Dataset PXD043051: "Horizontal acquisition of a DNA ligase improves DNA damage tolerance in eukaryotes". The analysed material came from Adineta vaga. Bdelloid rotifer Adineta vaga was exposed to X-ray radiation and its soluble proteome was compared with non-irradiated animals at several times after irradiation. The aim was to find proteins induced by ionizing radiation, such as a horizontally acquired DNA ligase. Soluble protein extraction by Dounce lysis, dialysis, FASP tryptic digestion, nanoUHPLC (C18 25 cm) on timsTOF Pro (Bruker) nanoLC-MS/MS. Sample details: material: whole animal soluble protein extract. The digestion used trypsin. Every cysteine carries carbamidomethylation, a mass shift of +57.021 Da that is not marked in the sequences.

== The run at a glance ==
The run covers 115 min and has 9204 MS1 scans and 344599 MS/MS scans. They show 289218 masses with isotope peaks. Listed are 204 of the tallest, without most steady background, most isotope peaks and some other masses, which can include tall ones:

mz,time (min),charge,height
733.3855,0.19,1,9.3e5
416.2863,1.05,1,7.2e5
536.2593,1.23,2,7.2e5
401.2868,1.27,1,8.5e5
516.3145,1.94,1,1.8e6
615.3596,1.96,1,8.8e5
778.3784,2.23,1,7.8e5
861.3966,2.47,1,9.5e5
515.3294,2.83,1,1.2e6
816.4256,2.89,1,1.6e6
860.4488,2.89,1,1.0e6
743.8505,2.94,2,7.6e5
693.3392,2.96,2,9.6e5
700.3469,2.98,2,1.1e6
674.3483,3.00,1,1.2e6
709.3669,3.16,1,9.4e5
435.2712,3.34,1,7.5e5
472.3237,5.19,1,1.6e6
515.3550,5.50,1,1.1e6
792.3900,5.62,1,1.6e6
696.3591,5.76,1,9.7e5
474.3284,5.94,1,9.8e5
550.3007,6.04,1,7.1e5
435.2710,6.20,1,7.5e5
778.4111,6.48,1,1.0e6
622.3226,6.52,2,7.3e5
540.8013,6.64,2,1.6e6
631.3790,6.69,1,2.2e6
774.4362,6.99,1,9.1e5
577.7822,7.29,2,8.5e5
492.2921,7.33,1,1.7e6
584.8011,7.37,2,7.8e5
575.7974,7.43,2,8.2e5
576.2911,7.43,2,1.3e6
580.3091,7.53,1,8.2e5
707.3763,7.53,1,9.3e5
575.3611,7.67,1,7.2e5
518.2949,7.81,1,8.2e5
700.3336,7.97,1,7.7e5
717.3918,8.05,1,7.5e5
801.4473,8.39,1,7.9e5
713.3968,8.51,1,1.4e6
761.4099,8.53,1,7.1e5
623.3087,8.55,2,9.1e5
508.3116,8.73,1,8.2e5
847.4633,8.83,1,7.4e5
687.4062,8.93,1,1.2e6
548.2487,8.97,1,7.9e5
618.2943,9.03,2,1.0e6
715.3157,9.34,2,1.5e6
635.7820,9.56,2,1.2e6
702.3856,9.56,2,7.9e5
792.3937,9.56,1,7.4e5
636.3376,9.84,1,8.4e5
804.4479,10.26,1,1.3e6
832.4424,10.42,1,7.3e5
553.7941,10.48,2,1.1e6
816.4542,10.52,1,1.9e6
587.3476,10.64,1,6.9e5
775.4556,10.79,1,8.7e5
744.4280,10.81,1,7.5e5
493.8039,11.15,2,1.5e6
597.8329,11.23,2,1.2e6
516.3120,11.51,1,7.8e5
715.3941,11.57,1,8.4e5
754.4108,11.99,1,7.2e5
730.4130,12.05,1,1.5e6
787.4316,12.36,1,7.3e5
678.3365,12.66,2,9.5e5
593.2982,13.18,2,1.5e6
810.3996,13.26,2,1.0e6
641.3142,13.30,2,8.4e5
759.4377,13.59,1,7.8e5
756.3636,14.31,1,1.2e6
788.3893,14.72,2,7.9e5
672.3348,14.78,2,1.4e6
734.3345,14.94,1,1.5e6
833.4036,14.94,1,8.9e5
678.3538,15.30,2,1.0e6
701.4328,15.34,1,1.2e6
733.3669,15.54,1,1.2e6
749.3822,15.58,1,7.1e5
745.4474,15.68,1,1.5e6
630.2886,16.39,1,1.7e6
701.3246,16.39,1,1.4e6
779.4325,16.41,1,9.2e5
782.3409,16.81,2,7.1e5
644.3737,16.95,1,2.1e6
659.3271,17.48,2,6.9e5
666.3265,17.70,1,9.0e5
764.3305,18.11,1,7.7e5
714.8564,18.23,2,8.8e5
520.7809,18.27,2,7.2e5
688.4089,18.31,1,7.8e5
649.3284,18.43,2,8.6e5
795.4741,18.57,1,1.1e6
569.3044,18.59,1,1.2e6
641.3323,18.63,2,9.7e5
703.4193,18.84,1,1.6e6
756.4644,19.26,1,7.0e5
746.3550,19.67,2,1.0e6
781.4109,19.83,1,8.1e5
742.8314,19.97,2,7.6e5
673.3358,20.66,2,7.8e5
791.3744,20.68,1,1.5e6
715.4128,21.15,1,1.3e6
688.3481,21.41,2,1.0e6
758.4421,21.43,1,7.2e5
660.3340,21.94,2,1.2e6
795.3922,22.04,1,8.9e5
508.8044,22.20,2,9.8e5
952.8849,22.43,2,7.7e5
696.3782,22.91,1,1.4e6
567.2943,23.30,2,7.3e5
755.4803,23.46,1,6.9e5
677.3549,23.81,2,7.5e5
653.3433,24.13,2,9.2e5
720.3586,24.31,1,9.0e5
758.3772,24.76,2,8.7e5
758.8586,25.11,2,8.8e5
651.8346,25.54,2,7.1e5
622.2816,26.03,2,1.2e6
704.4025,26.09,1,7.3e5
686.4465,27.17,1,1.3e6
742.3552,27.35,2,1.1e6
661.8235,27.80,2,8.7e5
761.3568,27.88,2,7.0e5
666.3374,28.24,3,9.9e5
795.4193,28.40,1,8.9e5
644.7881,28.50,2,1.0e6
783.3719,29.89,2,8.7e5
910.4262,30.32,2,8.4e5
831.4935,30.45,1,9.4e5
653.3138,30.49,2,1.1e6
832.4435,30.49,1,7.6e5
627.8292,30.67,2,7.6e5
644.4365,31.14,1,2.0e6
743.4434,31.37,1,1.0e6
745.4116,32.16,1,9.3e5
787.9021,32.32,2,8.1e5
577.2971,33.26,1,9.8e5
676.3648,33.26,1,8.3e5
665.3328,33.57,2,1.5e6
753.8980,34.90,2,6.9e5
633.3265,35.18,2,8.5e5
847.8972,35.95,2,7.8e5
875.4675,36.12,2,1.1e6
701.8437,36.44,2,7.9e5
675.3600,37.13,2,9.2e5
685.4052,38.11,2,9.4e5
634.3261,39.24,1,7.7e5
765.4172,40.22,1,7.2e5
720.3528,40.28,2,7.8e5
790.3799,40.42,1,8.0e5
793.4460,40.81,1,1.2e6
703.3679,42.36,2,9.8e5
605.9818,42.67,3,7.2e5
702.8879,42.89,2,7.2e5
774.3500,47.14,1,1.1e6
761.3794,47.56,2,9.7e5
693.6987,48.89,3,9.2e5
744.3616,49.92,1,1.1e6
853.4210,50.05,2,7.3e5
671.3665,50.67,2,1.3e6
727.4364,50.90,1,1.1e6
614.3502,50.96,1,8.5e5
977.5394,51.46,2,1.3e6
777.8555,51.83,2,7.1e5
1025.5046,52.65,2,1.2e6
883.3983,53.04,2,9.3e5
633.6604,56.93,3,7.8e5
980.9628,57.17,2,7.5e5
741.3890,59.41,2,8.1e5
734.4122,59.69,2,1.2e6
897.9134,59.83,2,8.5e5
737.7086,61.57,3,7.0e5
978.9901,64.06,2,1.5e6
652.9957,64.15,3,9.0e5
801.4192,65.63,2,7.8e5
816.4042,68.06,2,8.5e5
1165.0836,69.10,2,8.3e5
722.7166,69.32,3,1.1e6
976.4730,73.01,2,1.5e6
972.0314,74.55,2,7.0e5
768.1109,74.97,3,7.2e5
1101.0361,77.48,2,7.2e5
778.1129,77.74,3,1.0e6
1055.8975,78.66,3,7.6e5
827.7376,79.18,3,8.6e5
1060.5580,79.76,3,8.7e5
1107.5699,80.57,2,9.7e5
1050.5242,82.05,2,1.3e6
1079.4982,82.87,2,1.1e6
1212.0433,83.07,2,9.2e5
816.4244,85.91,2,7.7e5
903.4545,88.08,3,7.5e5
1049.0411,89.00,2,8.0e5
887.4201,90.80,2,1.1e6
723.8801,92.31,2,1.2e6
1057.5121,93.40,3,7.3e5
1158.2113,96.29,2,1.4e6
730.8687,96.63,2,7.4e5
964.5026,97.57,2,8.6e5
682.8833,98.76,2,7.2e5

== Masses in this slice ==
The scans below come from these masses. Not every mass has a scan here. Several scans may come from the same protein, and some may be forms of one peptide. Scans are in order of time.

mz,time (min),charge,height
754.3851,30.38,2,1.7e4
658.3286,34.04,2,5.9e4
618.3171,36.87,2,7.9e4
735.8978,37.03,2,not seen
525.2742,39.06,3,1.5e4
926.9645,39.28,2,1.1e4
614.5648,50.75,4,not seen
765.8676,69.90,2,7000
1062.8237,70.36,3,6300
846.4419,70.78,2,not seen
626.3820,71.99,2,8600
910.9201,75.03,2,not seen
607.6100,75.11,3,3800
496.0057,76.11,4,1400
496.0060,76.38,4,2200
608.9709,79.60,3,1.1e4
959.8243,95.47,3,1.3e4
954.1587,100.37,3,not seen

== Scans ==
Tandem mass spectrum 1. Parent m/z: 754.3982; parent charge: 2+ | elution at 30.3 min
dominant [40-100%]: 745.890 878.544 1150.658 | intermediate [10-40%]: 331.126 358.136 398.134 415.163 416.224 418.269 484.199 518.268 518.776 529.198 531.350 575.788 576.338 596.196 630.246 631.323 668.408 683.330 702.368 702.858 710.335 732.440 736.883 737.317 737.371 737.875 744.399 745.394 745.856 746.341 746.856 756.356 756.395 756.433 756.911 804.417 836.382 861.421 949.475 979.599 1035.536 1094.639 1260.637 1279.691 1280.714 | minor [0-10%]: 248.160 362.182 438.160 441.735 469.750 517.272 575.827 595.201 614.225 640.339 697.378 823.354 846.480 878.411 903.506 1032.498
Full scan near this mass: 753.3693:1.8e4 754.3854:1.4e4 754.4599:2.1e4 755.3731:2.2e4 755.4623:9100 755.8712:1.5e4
Peak annotations:
248.160: y2
358.136: b3
398.134: b4-NH3
415.163: b4
418.269: y4
529.198: b5
531.350: y5
575.827: y11++
630.246: b6
668.408: y6
697.378: y13++
745.394: precursor-H2O++
745.890: precursor-NH3++
823.354: b8-NH3
878.544: y8
979.599: y9
1150.658: y11
1260.637: b12
1279.691: y12
Peptide candidates:
#1 NNEGNTPLHLAVTK (99%)
From: Poly [ADP-ribose] polymerase (OKA104_LOCUS4722, A0A818KTB5, Adineta steineri)

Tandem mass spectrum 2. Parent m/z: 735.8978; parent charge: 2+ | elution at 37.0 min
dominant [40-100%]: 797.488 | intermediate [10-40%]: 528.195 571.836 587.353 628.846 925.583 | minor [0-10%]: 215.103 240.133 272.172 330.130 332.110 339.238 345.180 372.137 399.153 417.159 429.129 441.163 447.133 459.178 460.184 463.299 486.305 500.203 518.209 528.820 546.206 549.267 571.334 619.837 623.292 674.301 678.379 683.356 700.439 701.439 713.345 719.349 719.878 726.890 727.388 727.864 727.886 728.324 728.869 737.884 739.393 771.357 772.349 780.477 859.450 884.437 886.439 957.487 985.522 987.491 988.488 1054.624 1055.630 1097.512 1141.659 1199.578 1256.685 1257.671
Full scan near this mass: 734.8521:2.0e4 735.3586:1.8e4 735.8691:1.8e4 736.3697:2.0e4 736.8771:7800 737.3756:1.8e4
Peak annotations: -
Peptide candidates: unknown

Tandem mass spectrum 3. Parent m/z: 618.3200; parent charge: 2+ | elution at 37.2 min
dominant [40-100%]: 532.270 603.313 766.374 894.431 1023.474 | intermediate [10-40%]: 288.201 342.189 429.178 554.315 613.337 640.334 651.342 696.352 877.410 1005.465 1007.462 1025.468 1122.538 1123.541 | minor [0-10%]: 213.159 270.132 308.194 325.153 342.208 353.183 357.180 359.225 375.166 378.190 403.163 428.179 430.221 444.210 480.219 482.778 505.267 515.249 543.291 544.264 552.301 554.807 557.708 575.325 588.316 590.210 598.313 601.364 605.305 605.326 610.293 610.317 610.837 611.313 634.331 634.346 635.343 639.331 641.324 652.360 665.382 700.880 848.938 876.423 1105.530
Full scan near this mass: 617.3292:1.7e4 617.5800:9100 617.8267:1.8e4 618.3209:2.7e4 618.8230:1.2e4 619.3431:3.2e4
Peak annotations:
213.159: b2
288.201: y2
342.208: b3
515.249: y4-NH3
532.270: y4
603.313: y5
766.374: y6
876.423: y7-H2O
877.410: y7-NH3
894.431: y7
1005.465: y8-H2O
1023.474: y8
1105.530: y9-NH3
1122.538: y9
Peptide candidates:
#1 IVEQYADEIR (99%)
From: Uncharacterized protein (EDS130_LOCUS28612, A0A815AX07, Adineta ricciae)

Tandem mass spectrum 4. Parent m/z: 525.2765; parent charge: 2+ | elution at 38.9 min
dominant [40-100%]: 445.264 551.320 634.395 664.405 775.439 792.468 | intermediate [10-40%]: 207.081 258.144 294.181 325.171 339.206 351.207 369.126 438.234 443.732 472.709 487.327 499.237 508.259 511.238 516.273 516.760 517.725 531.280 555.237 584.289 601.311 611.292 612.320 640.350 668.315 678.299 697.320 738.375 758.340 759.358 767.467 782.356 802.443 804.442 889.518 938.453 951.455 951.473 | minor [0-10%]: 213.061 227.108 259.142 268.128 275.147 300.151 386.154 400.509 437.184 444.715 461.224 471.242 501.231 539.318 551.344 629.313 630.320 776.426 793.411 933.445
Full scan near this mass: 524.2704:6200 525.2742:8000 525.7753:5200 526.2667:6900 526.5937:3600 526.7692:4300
Peak annotations:
258.144: int ISG
294.181: y2
339.206: int PQI
351.207: y3
369.126: b3-NH3
386.154: b3
438.234: y4
445.264: y8++
471.242: a4
499.237: b4
516.273: precursor-H2O++
516.760: precursor-NH3++
539.318: int PQIIS
551.320: y5
612.320: b5
664.405: y6
775.439: y7-NH3
792.468: y7
889.518: y8
Peptide candidates:
#1 CPQIISGFK (99%)
From: J domain-containing protein (JYZ213_LOCUS19777, A0A814LYG7, Adineta steineri)

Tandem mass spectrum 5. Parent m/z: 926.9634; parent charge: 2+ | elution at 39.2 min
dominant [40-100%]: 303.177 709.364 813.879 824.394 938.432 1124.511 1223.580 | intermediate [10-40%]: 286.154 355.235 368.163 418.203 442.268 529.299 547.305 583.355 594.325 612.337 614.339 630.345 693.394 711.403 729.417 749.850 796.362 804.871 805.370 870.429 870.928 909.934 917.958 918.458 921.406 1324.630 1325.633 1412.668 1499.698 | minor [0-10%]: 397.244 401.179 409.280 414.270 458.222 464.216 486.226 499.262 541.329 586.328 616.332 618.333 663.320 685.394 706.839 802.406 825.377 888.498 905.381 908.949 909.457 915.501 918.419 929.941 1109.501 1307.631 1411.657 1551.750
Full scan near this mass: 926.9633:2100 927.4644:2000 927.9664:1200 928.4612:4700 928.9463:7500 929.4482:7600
Peak annotations:
286.154: y2-NH3
303.177: y2
355.235: b3
401.179: y3-NH3
414.270: a4
418.203: y3
442.268: b4
529.299: b5
612.337: b6-H2O
630.345: b6
709.364: y5
711.403: b7-H2O
729.417: b7
749.850: y12++
804.871: y13-H2O++
805.370: y13-NH3++
813.879: y13++
824.394: y6
870.429: y14++
870.928: y14++ isotope
915.501: b8
917.958: precursor-H2O++
918.458: precursor-NH3++
921.406: y7-NH3
938.432: y7
1124.511: y8
1223.580: y9
1307.631: b11
1324.630: y10
1325.633: y10 isotope
1411.657: y11
Peptide candidates:
#1 ILQSSTVWNDYKDQR (99%)
From: J domain-containing protein (JYZ213_LOCUS19777, A0A814LYG7, Adineta steineri)

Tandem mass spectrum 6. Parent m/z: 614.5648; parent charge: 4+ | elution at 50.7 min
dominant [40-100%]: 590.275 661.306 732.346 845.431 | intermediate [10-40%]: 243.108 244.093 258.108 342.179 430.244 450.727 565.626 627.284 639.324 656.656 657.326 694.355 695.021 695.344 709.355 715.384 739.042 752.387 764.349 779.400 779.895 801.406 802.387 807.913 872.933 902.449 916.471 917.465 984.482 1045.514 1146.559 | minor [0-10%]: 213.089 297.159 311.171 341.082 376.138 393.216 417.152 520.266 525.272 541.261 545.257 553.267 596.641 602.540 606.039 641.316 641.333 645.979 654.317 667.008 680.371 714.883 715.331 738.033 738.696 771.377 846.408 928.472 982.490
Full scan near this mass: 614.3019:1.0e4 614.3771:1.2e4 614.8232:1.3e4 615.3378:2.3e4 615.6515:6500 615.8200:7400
Peak annotations: -
Peptide candidates: none found

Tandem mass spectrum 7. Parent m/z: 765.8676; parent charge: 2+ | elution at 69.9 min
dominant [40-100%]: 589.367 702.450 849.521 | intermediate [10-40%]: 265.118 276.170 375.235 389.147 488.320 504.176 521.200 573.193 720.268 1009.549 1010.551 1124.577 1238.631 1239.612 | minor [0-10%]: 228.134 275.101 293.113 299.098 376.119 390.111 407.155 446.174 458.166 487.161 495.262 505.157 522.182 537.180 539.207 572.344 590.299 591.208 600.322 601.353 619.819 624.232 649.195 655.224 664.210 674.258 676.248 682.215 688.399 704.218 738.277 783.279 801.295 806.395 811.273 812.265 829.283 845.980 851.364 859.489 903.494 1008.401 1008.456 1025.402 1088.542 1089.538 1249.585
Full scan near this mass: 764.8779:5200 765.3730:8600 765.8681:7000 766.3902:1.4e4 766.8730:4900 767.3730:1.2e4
Peak annotations:
265.118: a2
275.101: b2-H2O
276.170: y2
293.113: b2
375.235: y3
389.147: b3-H2O
390.111: int NDC
407.155: b3
488.320: y4
504.176: b4-H2O
505.157: b4-NH3
522.182: b4
537.180: int NDCF
572.344: y5-NH3
589.367: y5
619.819: y10++
664.210: b5-H2O
682.215: b5
702.450: y6
811.273: b6-H2O
812.265: b6-NH3
829.283: b6
849.521: y7
1009.549: y8
1010.551: y8 isotope
1025.402: b8-H2O
1124.577: y9
1238.631: y10
Peptide candidates:
#1 EYNDCFITLVTR (99%)
From: Uncharacterized protein (EDS130_LOCUS28612, A0A815AX07, Adineta ricciae)

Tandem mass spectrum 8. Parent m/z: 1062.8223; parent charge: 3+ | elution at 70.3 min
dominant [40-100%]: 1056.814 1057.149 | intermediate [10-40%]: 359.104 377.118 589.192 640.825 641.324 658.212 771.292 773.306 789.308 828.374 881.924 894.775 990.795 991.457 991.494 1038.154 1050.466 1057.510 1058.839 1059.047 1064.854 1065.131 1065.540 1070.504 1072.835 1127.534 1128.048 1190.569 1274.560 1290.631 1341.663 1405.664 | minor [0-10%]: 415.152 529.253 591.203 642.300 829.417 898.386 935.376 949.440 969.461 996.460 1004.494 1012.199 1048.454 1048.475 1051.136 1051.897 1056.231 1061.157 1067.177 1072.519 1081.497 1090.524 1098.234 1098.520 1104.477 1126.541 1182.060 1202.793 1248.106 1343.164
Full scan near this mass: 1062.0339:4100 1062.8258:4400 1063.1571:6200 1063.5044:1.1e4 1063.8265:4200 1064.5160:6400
Peak annotations:
359.104: b3-H2O
377.118: b3
589.192: b5-H2O
640.825: y10++
642.300: y5
789.308: b7-H2O
828.374: y6
935.376: b8
990.795: y24+++
996.460: y16++
1048.454: b9
1056.814: precursor-H2O+++
1057.149: precursor-NH3+++
1126.541: y18++
1182.060: y19-NH3++
1190.569: y19++
1290.631: y21++
1405.664: y23++
Peptide candidates:
#1 ESCETSIQLFETTHENPELIWNDHTR (90%)
From: J domain-containing protein (JYZ213_LOCUS19777, A0A814LYG7, Adineta steineri)

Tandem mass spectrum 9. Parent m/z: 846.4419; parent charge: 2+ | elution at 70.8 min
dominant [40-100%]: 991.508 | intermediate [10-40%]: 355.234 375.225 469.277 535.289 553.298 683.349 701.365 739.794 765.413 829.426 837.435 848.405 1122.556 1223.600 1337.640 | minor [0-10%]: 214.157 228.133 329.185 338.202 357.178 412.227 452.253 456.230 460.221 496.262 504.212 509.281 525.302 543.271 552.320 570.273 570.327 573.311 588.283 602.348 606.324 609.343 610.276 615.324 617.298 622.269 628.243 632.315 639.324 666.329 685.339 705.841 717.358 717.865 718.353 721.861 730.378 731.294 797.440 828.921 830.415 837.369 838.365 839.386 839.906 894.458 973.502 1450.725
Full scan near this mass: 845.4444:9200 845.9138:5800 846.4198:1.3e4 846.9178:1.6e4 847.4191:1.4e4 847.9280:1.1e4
Peak annotations:
214.157: a2
228.133: int LN
355.234: b3
375.225: y3
452.253: b4-NH3
460.221: int LNTM
469.277: b4
496.262: y8++
504.212: int PEYN
552.320: b5-H2O
553.298: b5-NH3
570.327: b5
602.348: y5
617.298: int PEYNI
683.349: b6-H2O
701.365: b6
717.358: y12-NH3++
717.865: y12-NH3++ isotope
730.378: int PEYNIL
765.413: y6
837.435: precursor-H2O++
894.458: y7
973.502: y8-H2O
991.508: y8
1122.556: y9
1223.600: y10
1337.640: y11
1450.725: y12
Peptide candidates:
#1 QLLNTMPEYNILDK (99%)
From: Poly [ADP-ribose] polymerase (OKA104_LOCUS4722, A0A818KTB5, Adineta steineri)

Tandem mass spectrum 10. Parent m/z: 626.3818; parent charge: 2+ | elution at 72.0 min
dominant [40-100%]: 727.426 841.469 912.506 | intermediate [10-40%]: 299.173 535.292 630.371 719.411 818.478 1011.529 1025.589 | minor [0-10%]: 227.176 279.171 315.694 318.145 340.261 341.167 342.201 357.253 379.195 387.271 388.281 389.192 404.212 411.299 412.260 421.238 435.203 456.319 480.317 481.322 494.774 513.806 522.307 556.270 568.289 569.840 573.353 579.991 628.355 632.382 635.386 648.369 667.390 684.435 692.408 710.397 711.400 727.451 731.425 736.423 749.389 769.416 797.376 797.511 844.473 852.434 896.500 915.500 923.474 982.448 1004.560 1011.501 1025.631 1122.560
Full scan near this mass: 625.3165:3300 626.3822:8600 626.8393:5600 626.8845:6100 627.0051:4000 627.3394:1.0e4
Peak annotations:
227.176: b2
299.173: int IAN
315.694: y5++
340.261: b3
387.271: y3
411.299: b4
421.238: y7++
569.840: y10++
573.353: y4
630.371: y5
710.397: y6-NH3
727.426: y6
841.469: y7
912.506: y8
1025.589: y9
Peptide candidates:
#1 LLIANPGWVVR[Methyl] (85%)
#2 something else (15%)
From: J domain-containing protein (JYZ213_LOCUS19777, A0A814LYG7, Adineta steineri)

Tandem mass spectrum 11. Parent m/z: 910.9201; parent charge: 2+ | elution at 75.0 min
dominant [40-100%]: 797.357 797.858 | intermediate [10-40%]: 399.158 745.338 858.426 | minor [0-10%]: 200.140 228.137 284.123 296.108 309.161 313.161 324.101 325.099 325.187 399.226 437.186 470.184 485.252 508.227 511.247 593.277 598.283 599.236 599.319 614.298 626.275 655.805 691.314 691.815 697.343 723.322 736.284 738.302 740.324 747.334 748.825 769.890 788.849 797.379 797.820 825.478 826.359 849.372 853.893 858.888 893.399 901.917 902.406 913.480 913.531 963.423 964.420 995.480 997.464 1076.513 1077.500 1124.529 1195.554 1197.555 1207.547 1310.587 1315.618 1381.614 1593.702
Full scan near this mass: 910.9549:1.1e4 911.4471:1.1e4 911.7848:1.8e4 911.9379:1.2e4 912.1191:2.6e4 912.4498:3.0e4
Peak annotations:
200.140: a2
228.137: b2
284.123: int PDA
325.187: b3
485.252: y3
511.247: b5
598.283: y9++
599.236: int PDADAE
614.298: y4
626.275: b6
655.805: y10++
691.314: y11++
691.815: y11++ isotope
740.324: y12-NH3++
745.338: y5
748.825: y12++
788.849: y13-NH3++
797.357: y13++
797.858: y13++ isotope
826.359: b8
853.893: y14++
858.426: y6
901.917: precursor-H2O++
902.406: precursor-NH3++
963.423: b9
964.420: b9 isotope
995.480: y7
1076.513: b10
1124.529: y8
1195.554: y9
1207.547: b11
1310.587: y10
1381.614: y11
1593.702: y13
Peptide candidates:
#1 NLPDADAEHLMEYFR (99%)
From: Uncharacterized protein (EDS130_LOCUS28612, A0A815AX07, Adineta ricciae)

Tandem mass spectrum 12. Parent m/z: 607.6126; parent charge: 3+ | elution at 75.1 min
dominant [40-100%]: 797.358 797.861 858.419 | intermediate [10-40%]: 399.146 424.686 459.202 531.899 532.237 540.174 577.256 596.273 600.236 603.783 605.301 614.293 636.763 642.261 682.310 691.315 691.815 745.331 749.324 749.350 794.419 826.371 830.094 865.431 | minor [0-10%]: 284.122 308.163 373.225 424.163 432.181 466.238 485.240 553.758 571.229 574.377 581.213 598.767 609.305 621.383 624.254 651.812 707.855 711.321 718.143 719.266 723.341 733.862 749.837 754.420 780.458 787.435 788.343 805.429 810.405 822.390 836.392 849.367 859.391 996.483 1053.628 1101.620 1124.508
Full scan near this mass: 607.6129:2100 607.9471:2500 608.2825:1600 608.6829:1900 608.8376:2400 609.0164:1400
The same neutral mass as scan 11, at another charge and at about the same time. The peaks in common include scan 11's b8, y4, y5, y6, y8, y11++ and y13++.
Peak annotations:
308.163: b3-NH3
553.758: y8-H2O++
596.273: y4-H2O
614.293: y4
682.310: y11-H2O++
691.315: y11++
691.815: y11++ isotope
745.331: y5
788.343: y13-H2O++
797.358: y13++
797.861: y13++ isotope
826.371: b8
858.419: y6
1124.508: y8
Peptide candidates:
#1 NLPDADAEHLMEYFR (99%)
From: Uncharacterized protein (EDS130_LOCUS28612, A0A815AX07, Adineta ricciae)

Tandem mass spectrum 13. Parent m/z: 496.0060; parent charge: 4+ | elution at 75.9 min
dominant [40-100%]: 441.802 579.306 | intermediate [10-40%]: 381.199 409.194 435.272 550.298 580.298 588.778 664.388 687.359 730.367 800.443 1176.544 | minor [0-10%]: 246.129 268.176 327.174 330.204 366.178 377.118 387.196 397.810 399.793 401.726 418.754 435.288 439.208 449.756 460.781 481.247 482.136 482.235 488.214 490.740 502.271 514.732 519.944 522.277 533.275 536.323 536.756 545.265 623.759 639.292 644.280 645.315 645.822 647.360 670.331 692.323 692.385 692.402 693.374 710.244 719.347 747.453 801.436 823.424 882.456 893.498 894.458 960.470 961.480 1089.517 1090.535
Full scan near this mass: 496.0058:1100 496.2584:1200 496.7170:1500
Peak annotations:
366.178: int DHL
381.199: a3
409.194: b3
435.272: y3
502.271: b9-H2O++
522.277: b4
533.275: y4-NH3
536.756: y8-NH3++
545.265: y8++
550.298: y4
579.306: b5
588.778: y9++
645.315: y10++
645.822: y10++ isotope
664.388: a6
670.331: y5-NH3
687.359: y5
692.385: b6
730.367: y12++
800.443: y6
960.470: y7
961.480: y7 isotope
1089.517: y8
1176.544: y9
Peptide candidates:
#1 RDHLGLISECLHDLFR (99%)
From: J domain-containing protein (JYZ213_LOCUS19777, A0A814LYG7, Adineta steineri)

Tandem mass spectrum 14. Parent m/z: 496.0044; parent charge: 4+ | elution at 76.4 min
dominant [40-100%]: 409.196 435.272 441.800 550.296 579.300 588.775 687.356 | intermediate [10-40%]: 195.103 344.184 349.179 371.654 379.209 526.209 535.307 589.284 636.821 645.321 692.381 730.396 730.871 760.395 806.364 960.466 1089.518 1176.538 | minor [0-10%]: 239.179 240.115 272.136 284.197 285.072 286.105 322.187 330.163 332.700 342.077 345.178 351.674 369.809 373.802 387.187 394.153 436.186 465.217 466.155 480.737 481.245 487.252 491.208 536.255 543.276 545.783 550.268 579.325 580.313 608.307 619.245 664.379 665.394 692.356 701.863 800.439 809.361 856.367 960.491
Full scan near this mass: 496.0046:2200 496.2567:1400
Same precursor as scan 13. Recurring here: scan 13's y4, y5, y6, y7, y8, y9, y9++ and y10++.
Peak annotations:
272.136: b2
284.197: int LGL
322.187: y2
330.163: int ISE
344.184: y5++
409.196: b3
435.272: y3
480.737: y7++
487.252: y12+++
526.209: int CLHD
536.255: y8-H2O++
550.296: y4
579.300: b5
588.775: y9++
645.321: y10++
687.356: y5
692.381: b6
701.863: y11++
800.439: y6
960.466: y7
1089.518: y8
1176.538: y9
Peptide candidates:
#1 RDHLGLISECLHDLFR (90%)
From: J domain-containing protein (JYZ213_LOCUS19777, A0A814LYG7, Adineta steineri)

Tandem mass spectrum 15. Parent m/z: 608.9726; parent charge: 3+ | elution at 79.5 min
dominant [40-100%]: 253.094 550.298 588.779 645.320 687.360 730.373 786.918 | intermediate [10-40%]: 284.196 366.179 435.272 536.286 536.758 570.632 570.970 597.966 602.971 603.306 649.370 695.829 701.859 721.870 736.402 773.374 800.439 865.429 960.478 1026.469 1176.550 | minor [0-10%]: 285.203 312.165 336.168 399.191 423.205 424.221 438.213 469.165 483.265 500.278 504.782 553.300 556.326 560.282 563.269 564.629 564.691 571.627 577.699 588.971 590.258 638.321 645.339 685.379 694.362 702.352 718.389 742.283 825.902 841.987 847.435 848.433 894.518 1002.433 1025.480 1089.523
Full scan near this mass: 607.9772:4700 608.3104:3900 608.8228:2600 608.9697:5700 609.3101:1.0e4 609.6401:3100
Relative to scan 14, the neutral mass is about 156.09 Da lighter. The peaks in common include that scan's y5, y6, y7, y8, y9, y9++, y10++ and y11++. Moved by the same mass: that scan's b5 to 423.205 (b4 here), b6 to 536.286 (b5 here).
Peak annotations:
253.094: b2
284.196: int LGL
366.179: b3
423.205: b4
424.221: b8-H2O++
435.272: y3
536.286: b5
550.298: y4
570.632: y14+++
570.970: y14+++ isotope
588.779: y9++
602.971: precursor-H2O+++
603.306: precursor-NH3+++
638.321: b11++
645.320: y10++
649.370: b6
687.360: y5
695.829: b12++
701.859: y11++
718.389: b7-H2O
721.870: y12-NH3++
730.373: y12++
736.402: b7
786.918: y13++
800.439: y6
825.902: b14++
847.435: b8-H2O
848.433: b8-H2O isotope
960.478: y7
1025.480: b9
1089.523: y8
1176.550: y9
Peptide candidates:
#1 DHLGLISECLHDLFR (99%)
From: J domain-containing protein (JYZ213_LOCUS19777, A0A814LYG7, Adineta steineri)

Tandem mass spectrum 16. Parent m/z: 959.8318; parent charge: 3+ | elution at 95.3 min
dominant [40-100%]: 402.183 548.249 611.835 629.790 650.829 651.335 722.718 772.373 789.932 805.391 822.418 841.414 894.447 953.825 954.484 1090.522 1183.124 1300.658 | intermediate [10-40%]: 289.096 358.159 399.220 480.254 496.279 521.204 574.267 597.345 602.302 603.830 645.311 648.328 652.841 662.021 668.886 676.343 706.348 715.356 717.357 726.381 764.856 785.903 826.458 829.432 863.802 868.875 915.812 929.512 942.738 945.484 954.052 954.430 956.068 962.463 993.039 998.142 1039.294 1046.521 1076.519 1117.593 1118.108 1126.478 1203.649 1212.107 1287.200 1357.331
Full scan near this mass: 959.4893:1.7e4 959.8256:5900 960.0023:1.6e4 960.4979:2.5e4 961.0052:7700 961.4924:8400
Peak annotations:
289.096: b2
399.220: int LADV
402.183: b3
496.279: int PLADV
548.249: y5
602.302: y11++
650.829: y12++
651.335: y12++ isotope
676.343: y6
706.348: y13-NH3++
772.373: y14++
805.391: y7
829.432: b14-NH3++
863.802: y23+++
894.447: b7
953.825: precursor-H2O+++
1090.522: y10
1117.593: y20++
1203.649: b10-H2O
1300.658: y12
Peptide candidates:
#1 CQLIEHILTLLDQPLADVEKPGSCK (90%)
From: J domain-containing protein (JYZ213_LOCUS19777, A0A814LYG7, Adineta steineri)

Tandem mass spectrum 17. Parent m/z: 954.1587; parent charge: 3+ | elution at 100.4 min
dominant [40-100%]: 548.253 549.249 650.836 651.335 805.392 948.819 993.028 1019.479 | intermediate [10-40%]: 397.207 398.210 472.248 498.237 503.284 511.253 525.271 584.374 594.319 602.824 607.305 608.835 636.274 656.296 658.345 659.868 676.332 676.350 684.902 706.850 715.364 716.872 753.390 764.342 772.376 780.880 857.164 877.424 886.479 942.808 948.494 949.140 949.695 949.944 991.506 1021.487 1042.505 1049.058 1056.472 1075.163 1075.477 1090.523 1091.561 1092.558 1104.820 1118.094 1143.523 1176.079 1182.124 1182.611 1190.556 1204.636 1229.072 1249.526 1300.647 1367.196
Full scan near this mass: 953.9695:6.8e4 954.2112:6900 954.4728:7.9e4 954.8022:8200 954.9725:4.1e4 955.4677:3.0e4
Compared with scan 16, this peptide measures about 17.02 Da lighter. Recurring here: scan 16's y5, y6, y7, y10, y12, y12++ and y14++. Shifted by that mass: that scan's b7 to 877.424.
Peak annotations:
397.207: int PLAD
498.237: b4
548.253: y5
594.319: b10-NH3++
602.824: b10++
650.836: y12++
651.335: y12++ isotope
658.345: y6-H2O
676.350: y6
716.872: b12++
764.342: b6
772.376: y14++
805.392: y7
877.424: b7
948.494: precursor-NH3+++
1019.479: y9
1049.058: y19++
1090.523: y10
1091.561: b9
1182.124: y21++
1204.636: b10
1300.647: y12
Peptide candidates:
#1 CQ[Ammonia-loss]LIEHILTLLDQPLADVEKPGSCK (70%)
#2 something else (30%)
From: J domain-containing protein (JYZ213_LOCUS19777, A0A814LYG7, Adineta steineri), if the peptide is right

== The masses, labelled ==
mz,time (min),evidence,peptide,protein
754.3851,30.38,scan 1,NNEGNTPLHLAVTK,Poly [ADP-ribose] polymerase (A0A818KTB5)
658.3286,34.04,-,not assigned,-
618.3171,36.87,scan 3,IVEQYADEIR,Uncharacterized protein (A0A815AX07)
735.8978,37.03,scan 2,not assigned,-
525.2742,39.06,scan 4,CPQIISGFK,J domain-containing protein (A0A814LYG7)
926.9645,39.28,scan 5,ILQSSTVWNDYKDQR,J domain-containing protein (A0A814LYG7)
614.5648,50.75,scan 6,not assigned,-
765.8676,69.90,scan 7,EYNDCFITLVTR,Uncharacterized protein (A0A815AX07)
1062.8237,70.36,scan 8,ESCETSIQLFETTHENPELIWNDHTR,J domain-containing protein (A0A814LYG7)
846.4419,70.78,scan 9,QLLNTMPEYNILDK,Poly [ADP-ribose] polymerase (A0A818KTB5)
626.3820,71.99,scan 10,LLIANPGWVVR[Methyl],J domain-containing protein (A0A814LYG7)
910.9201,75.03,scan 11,NLPDADAEHLMEYFR,Uncharacterized protein (A0A815AX07)
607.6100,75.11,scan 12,NLPDADAEHLMEYFR,Uncharacterized protein (A0A815AX07)
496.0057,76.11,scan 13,RDHLGLISECLHDLFR,J domain-containing protein (A0A814LYG7)
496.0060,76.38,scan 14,RDHLGLISECLHDLFR,J domain-containing protein (A0A814LYG7)
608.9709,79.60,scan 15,DHLGLISECLHDLFR,J domain-containing protein (A0A814LYG7)
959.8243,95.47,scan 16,CQLIEHILTLLDQPLADVEKPGSCK,J domain-containing protein (A0A814LYG7)
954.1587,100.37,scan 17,CQ[Ammonia-loss]LIEHILTLLDQPLADVEKPGSCK (uncertain),"J domain-containing protein (A0A814LYG7), if the peptide is right"

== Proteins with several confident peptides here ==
- Scans 1 and 9: 2 peptides of Poly [ADP-ribose] polymerase (OKA104_LOCUS4722, A0A818KTB5, Adineta steineri). These scans cover residues 602-615 and 1390-1403 of its 2484 residues.
- Scans 3, 7, 11 and 12: 3 peptides of Uncharacterized protein (EDS130_LOCUS28612, A0A815AX07, Adineta ricciae). These scans cover residues 284-298, 345-354 and 386-397 of its 604 residues.
- Scans 4, 5, 8, 10, 13, 14, 15 and 16: 7 peptides of J domain-containing protein (JYZ213_LOCUS19777, A0A814LYG7, Adineta steineri). These scans cover residues 2006-2031, 2164-2174, 2272-2280, 2287-2302, 2319-2343 and 2366-2380 of its 2430 residues. Scan 17 may belong here too.